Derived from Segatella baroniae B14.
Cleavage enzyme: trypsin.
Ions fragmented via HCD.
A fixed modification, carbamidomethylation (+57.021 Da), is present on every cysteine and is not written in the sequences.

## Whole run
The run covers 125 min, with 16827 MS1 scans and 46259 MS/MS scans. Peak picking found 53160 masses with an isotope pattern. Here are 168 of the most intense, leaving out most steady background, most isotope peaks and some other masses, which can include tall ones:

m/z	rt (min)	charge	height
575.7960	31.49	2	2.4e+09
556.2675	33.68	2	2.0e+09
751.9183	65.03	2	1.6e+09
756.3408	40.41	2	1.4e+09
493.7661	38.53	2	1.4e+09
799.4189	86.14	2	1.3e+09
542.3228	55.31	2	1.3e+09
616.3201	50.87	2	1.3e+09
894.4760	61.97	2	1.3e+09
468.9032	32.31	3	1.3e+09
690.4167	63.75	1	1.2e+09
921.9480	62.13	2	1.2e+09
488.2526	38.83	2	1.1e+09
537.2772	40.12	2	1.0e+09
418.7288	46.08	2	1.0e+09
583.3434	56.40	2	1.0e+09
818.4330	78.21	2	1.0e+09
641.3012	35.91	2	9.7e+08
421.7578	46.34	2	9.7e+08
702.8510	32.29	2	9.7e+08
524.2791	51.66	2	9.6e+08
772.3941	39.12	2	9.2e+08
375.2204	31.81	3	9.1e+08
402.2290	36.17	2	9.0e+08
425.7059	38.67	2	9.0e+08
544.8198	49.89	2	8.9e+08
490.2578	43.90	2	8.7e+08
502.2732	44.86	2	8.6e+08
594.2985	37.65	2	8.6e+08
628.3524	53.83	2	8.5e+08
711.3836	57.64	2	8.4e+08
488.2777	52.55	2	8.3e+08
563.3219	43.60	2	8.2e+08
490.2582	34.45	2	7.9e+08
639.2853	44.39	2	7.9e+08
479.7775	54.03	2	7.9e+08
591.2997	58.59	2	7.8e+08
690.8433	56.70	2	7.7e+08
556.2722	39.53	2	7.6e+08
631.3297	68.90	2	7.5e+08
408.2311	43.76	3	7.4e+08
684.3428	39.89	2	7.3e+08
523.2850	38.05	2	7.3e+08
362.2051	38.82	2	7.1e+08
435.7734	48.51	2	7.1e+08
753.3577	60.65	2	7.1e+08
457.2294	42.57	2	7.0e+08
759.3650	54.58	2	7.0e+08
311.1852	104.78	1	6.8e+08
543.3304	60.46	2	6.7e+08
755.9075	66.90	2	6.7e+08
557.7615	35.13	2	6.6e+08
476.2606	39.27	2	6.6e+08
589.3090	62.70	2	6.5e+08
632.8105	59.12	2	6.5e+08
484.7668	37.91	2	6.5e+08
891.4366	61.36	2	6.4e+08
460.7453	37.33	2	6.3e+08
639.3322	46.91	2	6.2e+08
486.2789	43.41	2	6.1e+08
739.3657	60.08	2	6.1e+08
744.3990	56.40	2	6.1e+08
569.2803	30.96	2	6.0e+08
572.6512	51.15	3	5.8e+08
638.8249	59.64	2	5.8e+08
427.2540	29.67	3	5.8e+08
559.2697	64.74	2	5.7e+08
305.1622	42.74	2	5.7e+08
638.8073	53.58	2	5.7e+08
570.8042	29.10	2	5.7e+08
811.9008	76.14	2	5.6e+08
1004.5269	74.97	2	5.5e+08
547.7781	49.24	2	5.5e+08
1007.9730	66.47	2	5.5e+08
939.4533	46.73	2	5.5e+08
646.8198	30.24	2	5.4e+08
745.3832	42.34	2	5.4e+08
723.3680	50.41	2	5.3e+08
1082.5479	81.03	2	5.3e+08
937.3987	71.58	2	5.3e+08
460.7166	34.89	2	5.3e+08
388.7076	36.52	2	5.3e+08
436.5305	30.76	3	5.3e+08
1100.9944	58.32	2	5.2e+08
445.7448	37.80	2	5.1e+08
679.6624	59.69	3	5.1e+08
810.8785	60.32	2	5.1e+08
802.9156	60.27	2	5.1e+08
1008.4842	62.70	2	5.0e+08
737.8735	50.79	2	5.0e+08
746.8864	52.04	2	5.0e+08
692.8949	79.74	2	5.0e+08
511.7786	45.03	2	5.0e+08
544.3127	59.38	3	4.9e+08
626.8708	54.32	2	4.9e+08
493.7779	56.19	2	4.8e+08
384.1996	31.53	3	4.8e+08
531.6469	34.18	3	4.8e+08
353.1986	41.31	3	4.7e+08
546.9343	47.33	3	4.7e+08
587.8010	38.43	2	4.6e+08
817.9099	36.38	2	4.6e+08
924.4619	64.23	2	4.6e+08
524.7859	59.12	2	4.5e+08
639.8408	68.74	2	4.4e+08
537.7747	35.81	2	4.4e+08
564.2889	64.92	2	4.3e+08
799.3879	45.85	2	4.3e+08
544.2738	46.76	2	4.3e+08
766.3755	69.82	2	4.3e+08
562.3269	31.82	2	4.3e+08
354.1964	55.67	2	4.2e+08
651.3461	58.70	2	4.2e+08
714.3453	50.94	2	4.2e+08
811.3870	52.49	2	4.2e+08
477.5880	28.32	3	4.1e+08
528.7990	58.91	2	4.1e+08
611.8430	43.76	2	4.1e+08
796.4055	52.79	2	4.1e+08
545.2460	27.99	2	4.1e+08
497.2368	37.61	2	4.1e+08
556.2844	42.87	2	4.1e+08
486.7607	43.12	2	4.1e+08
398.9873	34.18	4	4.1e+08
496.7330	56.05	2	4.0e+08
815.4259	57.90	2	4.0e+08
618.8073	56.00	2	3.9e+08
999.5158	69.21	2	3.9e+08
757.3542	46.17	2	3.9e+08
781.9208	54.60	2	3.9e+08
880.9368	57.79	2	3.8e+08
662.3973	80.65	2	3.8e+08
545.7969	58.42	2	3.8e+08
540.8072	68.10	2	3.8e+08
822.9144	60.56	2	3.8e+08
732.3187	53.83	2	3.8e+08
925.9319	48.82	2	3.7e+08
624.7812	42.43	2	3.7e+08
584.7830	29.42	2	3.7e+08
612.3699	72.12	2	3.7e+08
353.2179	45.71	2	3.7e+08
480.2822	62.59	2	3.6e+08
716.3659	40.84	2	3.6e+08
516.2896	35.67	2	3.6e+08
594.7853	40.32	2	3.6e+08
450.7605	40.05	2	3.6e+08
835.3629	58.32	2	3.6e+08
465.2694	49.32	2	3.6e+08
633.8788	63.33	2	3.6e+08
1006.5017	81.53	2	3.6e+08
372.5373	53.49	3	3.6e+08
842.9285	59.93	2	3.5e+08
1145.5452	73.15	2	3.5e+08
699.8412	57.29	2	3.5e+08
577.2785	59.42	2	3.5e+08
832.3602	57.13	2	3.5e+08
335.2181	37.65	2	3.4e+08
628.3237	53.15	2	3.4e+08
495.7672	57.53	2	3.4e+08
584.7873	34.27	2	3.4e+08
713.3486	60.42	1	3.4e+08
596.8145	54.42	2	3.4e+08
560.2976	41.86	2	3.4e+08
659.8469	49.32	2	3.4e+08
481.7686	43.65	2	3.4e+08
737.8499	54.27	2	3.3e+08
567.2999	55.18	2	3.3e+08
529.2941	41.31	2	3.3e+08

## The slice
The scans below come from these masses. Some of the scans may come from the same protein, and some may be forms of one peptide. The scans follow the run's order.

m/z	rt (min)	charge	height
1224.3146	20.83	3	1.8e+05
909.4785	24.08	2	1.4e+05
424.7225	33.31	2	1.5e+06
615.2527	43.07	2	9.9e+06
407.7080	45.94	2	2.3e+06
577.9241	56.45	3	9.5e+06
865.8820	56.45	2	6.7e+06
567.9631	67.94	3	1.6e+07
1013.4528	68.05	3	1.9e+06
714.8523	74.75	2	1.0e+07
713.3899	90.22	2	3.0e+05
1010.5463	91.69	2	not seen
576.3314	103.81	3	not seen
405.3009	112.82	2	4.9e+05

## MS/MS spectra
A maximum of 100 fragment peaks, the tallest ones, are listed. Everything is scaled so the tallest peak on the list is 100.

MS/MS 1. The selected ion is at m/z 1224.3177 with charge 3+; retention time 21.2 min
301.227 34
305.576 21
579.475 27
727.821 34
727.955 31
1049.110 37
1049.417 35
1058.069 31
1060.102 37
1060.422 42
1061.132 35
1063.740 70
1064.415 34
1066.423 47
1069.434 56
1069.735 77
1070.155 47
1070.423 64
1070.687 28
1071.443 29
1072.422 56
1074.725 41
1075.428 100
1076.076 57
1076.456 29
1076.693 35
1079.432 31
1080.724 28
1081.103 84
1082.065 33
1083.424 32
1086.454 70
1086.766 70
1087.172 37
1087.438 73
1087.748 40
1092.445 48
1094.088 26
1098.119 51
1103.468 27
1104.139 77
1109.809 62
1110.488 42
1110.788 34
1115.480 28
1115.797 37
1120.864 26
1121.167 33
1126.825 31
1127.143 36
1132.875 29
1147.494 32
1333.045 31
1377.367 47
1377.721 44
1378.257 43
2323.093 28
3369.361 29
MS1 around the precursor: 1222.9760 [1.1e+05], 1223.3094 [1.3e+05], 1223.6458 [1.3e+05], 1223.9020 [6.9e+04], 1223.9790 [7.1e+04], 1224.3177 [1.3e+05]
Peak labels: no ion series assigned
Sequences that fit: unidentified

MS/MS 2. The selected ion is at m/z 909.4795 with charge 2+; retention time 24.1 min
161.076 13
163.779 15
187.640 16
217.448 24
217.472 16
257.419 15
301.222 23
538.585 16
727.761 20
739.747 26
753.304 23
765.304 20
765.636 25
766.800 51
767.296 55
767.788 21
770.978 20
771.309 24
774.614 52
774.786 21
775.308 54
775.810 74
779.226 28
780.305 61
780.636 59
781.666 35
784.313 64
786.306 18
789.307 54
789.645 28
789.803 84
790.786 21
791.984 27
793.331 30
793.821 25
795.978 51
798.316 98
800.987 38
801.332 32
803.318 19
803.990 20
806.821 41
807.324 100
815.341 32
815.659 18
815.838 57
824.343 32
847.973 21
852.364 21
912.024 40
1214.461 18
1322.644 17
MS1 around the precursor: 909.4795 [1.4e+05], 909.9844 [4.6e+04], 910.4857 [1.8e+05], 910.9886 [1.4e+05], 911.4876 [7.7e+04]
Peak labels: no ion series assigned
Sequences that fit: unassigned

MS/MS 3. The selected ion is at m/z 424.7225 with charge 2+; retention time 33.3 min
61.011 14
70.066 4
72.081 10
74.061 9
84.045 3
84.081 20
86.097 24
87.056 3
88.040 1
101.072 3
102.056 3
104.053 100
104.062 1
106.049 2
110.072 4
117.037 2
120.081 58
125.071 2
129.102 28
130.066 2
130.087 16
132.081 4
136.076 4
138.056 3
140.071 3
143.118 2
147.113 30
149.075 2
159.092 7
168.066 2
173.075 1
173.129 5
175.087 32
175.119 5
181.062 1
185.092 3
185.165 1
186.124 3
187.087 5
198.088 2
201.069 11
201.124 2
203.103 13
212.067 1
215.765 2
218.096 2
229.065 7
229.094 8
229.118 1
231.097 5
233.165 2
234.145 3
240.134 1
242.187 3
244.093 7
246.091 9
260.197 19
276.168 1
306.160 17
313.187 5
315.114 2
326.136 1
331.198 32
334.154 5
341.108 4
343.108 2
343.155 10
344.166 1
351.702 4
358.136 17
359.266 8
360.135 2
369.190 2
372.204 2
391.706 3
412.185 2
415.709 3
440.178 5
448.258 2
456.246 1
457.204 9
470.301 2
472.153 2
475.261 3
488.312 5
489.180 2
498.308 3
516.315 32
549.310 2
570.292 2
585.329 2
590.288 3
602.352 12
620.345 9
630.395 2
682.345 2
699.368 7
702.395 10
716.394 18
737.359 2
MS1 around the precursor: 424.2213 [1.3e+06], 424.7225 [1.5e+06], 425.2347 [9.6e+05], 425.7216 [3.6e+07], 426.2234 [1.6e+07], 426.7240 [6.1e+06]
Peak labels:
147.113	y1 +K
260.197	y2 +L
359.266	y3 +V
488.312	y4 +E
602.352	y5 +N
716.394	y6 +N
246.091	b2 +MN
360.135	b3 +N
489.180	b4 +E
129.102	y1-H2O
130.087	y1-NH3
242.187	y2-H2O
470.301	y4-H2O
585.329	y5-NH3
699.368	y6-NH3
229.065	b2-NH3
343.108	b3-NH3
472.153	b4-NH3
218.096	a2
415.709	prec-NH3++
358.136	internal NNE
456.246	internal NEVL
457.204	internal NNEV
72.081	imm V
84.045	imm E-H2O
84.081	imm K-NH3
86.097	imm L/I
87.056	imm N
102.056	imm E
104.053	imm M
Sequences that fit:
- MNNEVLK as its M+1 isotope (99%)

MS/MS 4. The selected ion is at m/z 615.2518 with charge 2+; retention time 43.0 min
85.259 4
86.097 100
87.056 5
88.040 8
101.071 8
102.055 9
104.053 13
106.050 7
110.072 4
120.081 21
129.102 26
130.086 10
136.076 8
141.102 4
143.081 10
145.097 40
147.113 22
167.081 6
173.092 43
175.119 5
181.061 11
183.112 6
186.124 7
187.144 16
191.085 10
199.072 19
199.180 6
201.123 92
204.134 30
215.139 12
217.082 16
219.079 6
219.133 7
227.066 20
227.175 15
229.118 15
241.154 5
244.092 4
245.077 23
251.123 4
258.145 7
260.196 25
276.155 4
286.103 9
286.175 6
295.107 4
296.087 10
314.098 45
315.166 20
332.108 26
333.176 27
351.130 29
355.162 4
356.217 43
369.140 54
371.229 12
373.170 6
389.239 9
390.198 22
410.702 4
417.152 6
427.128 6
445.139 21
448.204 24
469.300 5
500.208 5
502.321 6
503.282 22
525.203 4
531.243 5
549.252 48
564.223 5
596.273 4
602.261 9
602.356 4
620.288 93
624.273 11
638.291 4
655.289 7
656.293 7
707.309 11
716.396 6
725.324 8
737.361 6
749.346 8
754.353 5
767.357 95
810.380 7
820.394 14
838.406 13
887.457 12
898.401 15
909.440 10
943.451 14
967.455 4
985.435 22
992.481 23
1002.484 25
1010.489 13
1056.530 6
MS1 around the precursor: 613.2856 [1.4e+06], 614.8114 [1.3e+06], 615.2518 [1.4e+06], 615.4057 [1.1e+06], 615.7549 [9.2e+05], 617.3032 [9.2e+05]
Peak labels:
147.113	y1 +K
204.134	y2 +G
333.176	y3 +E
448.204	y4 +D
549.252	y5 +T
620.288	y6 +A
767.357	y7 +F
898.401	y8 +M
985.435	y9 +S
245.077	b2 +ED
332.108	b3 +S
129.102	y1-H2O
130.086	y1-NH3
186.124	y2-H2O
315.166	y3-H2O
531.243	y5-H2O
749.346	y7-H2O
227.066	b2-H2O
314.098	b3-H2O
445.139	b4-H2O
102.055	a1
217.082	a2
88.040	imm D
104.053	imm M
120.081	imm F
Sequences that fit:
- EDSMFATDEGK (99%)
Likely co-fragmented peptide: DLDGNNVINEK (2+), giving b2 229.118, y2 276.155, y3 390.198, y4 503.282, y6 716.396, y8 887.457, y9 1002.484

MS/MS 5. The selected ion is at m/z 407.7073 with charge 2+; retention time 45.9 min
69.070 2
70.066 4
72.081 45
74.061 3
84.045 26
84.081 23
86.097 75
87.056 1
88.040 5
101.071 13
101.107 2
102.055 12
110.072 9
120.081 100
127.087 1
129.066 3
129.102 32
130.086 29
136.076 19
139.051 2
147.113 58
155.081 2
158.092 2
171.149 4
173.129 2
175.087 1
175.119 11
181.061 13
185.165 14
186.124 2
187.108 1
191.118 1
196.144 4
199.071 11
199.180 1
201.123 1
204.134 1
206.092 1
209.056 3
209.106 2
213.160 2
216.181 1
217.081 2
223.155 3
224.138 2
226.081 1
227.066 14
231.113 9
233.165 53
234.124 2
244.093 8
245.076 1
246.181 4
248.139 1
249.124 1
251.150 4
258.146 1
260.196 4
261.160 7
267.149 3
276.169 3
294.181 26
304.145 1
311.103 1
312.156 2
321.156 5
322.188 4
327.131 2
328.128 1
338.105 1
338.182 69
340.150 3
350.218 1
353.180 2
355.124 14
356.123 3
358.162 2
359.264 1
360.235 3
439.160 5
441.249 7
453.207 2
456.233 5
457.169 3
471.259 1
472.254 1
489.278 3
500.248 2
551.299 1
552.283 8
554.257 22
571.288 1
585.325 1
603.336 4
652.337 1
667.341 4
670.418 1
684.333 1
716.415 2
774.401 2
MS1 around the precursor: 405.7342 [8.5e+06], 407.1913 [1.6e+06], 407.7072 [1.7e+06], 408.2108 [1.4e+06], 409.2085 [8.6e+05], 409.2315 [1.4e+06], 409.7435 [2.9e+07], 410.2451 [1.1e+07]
Peak labels: no ion series assigned
Sequences that fit: no peptide assigned

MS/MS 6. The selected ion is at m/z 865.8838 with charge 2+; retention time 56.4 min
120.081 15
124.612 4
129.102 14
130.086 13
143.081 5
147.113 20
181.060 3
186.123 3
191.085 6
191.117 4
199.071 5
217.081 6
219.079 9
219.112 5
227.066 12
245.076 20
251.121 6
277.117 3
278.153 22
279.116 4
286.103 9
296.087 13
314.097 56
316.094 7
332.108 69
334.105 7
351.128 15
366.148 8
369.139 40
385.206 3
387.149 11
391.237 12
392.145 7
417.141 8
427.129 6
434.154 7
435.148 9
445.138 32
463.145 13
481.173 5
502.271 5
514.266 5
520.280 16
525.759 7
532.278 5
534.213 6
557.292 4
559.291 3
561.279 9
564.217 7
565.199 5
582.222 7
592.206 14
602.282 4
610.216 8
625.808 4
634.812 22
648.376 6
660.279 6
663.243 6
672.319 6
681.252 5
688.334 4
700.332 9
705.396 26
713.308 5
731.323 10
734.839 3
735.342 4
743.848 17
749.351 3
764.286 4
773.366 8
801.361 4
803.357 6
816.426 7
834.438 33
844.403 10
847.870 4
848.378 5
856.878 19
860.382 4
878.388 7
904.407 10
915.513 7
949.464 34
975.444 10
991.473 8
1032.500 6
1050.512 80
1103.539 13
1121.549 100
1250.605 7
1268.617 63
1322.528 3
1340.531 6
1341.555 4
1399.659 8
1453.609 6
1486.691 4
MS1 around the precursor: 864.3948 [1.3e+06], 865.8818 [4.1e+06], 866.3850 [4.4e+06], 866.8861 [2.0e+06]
Compared with scan 4, the neutral mass is about 501.26 Da heavier. The peaks in common include that scan's b2, b3 and y1. Moved by the same mass: that scan's y2 to 705.396 (y6 here), y3 to 834.438 (y7 here), y4 to 949.464 (y8 here), y5 to 1050.512 (y9 here), y6 to 1121.549 (y10 here).
Peak labels:
147.113	y1 +K
278.153	y2 +M
391.237	y3 +L
520.280	y4 +E
648.376	y5 +K
705.396	y6 +G
834.438	y7 +E
949.464	y8 +D
1050.512	y9 +T
525.759	y9++
1121.549	y10 +A
561.279	y10++
1268.617	y11 +F
634.812	y11++
1399.659	y12 +M
700.332	y12++
1486.691	y13 +S
743.848	y13++
801.361	y14++ +D
245.076	b2 +ED
332.108	b3 +S
463.145	b4 +M
610.216	b5 +F
681.252	b6 +A
1340.531	b12
1453.609	b13 +L
129.102	y1-H2O
130.086	y1-NH3
502.271	y4-H2O
816.426	y7-H2O
1032.500	y9-H2O
1103.539	y10-H2O
1250.605	y11-H2O
625.808	y11-H2O++
734.839	y13-H2O++
735.342	y13-NH3++
227.066	b2-H2O
314.097	b3-H2O
445.138	b4-H2O
592.206	b5-H2O
663.243	b6-H2O
764.286	b7-H2O
1322.528	b12-H2O
217.081	a2
582.222	a5
856.878	prec-H2O++
186.123	internal GK
191.085	internal SM-CO
191.117	internal FA-CO
219.079	internal SM
219.112	internal FA
251.121	internal MF-CO
279.116	internal MF
316.094	internal DSM-H2O
334.105	internal DSM
366.148	internal SMF
481.173	internal DSMF
120.081	imm F
Sequences that fit:
- EDSMFATDEGKELMK (99%)

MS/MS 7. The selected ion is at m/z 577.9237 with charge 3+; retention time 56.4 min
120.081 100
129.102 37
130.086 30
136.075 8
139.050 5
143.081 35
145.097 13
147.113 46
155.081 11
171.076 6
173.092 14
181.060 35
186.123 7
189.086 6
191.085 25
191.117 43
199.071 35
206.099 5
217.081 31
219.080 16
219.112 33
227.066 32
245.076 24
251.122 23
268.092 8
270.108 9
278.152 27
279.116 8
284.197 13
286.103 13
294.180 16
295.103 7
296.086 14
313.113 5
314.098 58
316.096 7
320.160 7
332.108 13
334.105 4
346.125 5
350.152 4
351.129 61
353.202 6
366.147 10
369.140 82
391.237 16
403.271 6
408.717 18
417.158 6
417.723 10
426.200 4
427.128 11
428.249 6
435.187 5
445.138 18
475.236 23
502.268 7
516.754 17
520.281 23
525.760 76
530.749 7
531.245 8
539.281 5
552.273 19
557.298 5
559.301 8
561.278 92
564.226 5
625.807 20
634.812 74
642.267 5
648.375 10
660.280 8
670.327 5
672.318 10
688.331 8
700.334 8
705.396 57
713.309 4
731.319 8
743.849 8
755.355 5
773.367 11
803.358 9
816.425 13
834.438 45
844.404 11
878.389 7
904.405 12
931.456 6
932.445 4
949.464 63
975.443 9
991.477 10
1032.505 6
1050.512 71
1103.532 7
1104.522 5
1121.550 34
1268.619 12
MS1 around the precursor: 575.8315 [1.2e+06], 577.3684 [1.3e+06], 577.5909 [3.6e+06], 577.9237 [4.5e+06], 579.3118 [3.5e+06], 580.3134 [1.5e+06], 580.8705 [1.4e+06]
Peak labels:
147.113	y1 +K
278.152	y2 +M
391.237	y3 +L
520.281	y4 +E
648.375	y5 +K
705.396	y6 +G
353.202	y6++
834.438	y7 +E
417.723	y7++
949.464	y8 +D
475.236	y8++
1050.512	y9 +T
525.760	y9++
1121.550	y10 +A
561.278	y10++
1268.619	y11 +F
634.812	y11++
700.334	y12++ +M
743.849	y13++ +S
245.076	b2 +ED
332.108	b3 +S
129.102	y1-H2O
130.086	y1-NH3
502.268	y4-H2O
816.425	y7-H2O
408.717	y7-H2O++
931.456	y8-H2O
932.445	y8-NH3
1032.505	y9-H2O
516.754	y9-H2O++
1103.532	y10-H2O
1104.522	y10-NH3
552.273	y10-H2O++
625.807	y11-H2O++
227.066	b2-H2O
314.098	b3-H2O
445.138	b4-H2O
217.081	a2
145.097	internal AT-CO
155.081	internal AT-H2O
173.092	internal AT
186.123	internal GK
191.085	internal SM-CO
191.117	internal FA-CO
219.080	internal SM
219.112	internal FA
251.122	internal MF-CO
279.116	internal MF
316.096	internal DSM-H2O
320.160	internal FAT
334.105	internal DSM
346.125	internal TDE
350.152	internal MFA
366.147	internal SMF
417.158	internal ATDE
428.249	internal GKEL
435.187	internal FATD
120.081	imm F
Sequences that fit:
- EDSMFATDEGKELMK as its M+1 isotope (99%)

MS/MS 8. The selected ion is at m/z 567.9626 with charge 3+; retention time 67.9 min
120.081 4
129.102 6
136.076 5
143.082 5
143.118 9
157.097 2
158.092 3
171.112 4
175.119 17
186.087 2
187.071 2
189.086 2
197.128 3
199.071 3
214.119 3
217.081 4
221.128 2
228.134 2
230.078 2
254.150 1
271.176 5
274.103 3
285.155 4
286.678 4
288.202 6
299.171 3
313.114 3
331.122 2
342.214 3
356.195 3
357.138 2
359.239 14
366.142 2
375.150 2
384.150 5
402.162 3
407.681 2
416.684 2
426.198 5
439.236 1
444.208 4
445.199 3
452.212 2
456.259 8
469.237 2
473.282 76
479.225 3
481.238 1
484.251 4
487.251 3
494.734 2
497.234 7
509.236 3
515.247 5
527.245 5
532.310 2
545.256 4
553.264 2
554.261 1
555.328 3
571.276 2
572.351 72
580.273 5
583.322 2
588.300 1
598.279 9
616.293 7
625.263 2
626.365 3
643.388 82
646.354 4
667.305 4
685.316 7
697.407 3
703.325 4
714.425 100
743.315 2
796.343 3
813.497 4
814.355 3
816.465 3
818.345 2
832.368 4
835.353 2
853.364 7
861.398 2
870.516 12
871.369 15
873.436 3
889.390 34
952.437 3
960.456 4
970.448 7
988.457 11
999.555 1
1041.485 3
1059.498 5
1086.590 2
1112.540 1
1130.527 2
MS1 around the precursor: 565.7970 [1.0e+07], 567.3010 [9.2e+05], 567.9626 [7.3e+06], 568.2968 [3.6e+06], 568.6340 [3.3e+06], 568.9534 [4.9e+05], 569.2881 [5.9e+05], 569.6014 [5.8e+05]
Peak labels: no ion series assigned
Sequences that fit: unassigned

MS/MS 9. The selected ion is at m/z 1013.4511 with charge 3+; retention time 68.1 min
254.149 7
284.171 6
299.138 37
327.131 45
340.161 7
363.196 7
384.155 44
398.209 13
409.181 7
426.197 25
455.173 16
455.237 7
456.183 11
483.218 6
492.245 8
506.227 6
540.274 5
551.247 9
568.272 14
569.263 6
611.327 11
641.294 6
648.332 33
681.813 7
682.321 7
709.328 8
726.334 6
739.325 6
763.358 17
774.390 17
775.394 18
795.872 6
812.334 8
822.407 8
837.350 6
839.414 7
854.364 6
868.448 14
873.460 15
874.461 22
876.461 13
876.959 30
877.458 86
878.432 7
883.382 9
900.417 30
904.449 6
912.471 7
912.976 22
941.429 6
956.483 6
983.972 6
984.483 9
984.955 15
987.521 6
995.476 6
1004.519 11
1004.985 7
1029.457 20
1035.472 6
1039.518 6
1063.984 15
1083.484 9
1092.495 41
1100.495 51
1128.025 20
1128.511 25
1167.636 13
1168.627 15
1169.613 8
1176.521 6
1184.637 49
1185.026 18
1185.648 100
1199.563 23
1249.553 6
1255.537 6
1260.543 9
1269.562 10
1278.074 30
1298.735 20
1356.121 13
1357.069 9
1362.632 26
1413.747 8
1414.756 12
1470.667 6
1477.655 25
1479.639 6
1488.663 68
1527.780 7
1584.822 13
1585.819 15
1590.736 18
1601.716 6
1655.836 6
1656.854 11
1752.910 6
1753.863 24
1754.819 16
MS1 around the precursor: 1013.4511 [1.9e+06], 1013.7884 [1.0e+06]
Peak labels: no ion series assigned
Sequences that fit: none found

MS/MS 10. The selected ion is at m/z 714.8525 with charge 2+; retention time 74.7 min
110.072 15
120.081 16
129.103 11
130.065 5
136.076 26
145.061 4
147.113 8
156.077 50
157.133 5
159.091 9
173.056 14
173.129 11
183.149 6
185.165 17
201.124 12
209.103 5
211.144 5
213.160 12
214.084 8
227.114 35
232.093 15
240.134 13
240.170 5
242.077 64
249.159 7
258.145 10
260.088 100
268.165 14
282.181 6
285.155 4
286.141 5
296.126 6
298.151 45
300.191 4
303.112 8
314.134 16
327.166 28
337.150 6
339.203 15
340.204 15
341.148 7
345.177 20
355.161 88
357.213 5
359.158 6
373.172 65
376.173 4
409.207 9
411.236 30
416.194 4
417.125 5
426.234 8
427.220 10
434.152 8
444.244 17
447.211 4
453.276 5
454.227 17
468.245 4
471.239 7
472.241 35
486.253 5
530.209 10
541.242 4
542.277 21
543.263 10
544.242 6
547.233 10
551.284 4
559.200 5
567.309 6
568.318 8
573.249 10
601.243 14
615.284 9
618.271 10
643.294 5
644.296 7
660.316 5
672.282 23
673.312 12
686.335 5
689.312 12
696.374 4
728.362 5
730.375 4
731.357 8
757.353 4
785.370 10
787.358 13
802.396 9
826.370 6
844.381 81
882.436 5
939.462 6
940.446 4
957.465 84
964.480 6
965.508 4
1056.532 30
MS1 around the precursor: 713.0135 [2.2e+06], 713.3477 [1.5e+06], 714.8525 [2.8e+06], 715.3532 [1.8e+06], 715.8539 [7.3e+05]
Peak labels:
156.077	y1 +H
227.114	y2 +A
298.151	y3 +A
411.236	y4 +L
542.277	y5 +M
673.312	y6 +M
787.358	y7 +N
844.381	y8 +G
957.465	y9 +L
1056.532	y10 +V
173.056	b2 +DG
260.088	b3 +S
373.172	b4 +L
472.241	b5 +V
209.103	y2-H2O
940.446	y9-NH3
242.077	b3-H2O
355.161	b4-H2O
454.227	b5-H2O
567.309	b6-H2O
145.061	a2
232.093	a3
345.177	a4
444.244	a5
173.129	internal SL-CO
185.165	internal LV-CO
201.124	internal SL
213.160	internal LV
240.134	internal GSL-H2O
258.145	internal GSL
282.181	internal SLV-H2O
285.155	internal LGN
300.191	internal SLV
303.112	internal GNM
357.213	internal GSLV
376.173	internal MML
416.194	internal LGNM
434.152	internal GNMM
447.211	internal MMLA
110.072	imm H
Sequences that fit:
- DGSLVLGNMMLAAH (99%)

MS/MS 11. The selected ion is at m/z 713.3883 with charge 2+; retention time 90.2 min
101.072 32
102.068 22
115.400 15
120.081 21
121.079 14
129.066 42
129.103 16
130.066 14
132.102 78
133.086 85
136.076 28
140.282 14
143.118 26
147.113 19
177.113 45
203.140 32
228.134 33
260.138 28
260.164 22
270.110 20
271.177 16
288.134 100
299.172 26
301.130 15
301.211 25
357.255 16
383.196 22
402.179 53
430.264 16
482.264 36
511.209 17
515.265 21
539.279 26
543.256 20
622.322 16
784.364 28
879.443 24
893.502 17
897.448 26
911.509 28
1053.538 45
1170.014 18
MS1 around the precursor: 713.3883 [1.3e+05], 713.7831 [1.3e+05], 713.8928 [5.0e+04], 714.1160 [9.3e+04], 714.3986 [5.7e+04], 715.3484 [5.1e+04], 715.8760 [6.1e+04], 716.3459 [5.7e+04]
Peak labels:
132.102	y1 +L
203.140	y2 +A
260.164	y3 +G
430.264	y5 +GI
911.509	y10
288.134	b2 +TW
402.179	b3 +N
515.265	b4 +L
784.364	b7 +PDG
897.448	b8 +L
1053.538	b10 +VG
893.502	y10-H2O
879.443	b8-H2O
260.138	a2
101.072	internal GA-CO
129.066	internal GA
228.134	internal NL
270.110	internal PDG
299.172	internal GIGA
301.130	internal WN
383.196	internal LPDG
482.264	internal PDGLV
539.279	internal PDGLVG
Sequences that fit:
- TWNLPDGLVGIGAL (99%)

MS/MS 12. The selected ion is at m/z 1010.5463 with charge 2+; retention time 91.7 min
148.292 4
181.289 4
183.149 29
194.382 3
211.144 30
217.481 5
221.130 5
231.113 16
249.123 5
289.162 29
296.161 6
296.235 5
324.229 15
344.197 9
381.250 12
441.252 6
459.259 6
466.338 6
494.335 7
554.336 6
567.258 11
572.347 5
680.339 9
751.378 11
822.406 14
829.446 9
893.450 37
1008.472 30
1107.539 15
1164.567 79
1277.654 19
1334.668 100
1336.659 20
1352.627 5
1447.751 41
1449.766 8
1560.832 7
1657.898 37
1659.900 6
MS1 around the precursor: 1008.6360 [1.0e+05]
Peak labels: no ion series assigned
Sequences that fit: no confident match

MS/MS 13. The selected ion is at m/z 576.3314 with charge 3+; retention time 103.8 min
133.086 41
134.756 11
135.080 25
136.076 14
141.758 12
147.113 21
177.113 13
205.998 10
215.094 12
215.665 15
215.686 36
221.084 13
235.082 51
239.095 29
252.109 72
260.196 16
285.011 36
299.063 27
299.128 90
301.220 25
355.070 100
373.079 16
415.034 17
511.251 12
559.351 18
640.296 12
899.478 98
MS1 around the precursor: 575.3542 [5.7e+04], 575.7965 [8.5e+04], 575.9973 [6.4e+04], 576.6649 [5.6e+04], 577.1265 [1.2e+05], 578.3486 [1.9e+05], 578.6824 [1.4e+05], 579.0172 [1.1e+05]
Peak labels: no ion series assigned
Sequences that fit: no peptide assigned

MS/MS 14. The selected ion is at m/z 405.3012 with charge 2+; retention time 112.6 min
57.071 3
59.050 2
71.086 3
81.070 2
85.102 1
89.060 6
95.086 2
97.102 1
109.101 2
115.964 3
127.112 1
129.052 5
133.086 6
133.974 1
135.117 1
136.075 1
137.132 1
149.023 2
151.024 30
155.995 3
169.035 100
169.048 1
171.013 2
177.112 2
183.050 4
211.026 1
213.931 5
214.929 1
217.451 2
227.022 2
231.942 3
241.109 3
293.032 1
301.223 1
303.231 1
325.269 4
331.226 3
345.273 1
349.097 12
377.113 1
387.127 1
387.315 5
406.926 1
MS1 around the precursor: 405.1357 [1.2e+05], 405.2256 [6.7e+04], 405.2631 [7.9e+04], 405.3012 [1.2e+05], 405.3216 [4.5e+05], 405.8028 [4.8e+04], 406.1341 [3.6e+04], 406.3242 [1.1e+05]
Peak labels: no ion series assigned
Sequences that fit: unknown

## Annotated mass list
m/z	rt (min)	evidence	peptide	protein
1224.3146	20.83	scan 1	unlabelled	-
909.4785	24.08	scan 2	unlabelled	-
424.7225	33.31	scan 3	MNNEVLK as its M+1 isotope	6,7-dihydropteridine reductase (D8DU33)
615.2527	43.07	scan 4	EDSMFATDEGK	6,7-dihydropteridine reductase (D8DU33)
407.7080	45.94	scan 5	unlabelled	-
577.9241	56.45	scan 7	EDSMFATDEGKELMK as its M+1 isotope	6,7-dihydropteridine reductase (D8DU33)
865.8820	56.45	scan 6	EDSMFATDEGKELMK	6,7-dihydropteridine reductase (D8DU33)
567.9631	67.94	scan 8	unlabelled	-
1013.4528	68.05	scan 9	unlabelled	-
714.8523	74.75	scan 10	DGSLVLGNMMLAAH	6,7-dihydropteridine reductase (D8DU33)
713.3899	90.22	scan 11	TWNLPDGLVGIGAL	6,7-dihydropteridine reductase (D8DU33)
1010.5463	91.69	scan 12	unlabelled	-
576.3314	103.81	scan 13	unlabelled	-
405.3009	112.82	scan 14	unlabelled	-

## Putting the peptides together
- Scans 3, 4, 6, 7, 10 and 11: 5 peptides of 6,7-dihydropteridine reductase (PBR_2298, D8DU33, Segatella baroniae). These scans cover residues 1-7, 97-110 and 122-150 of its 174 residues.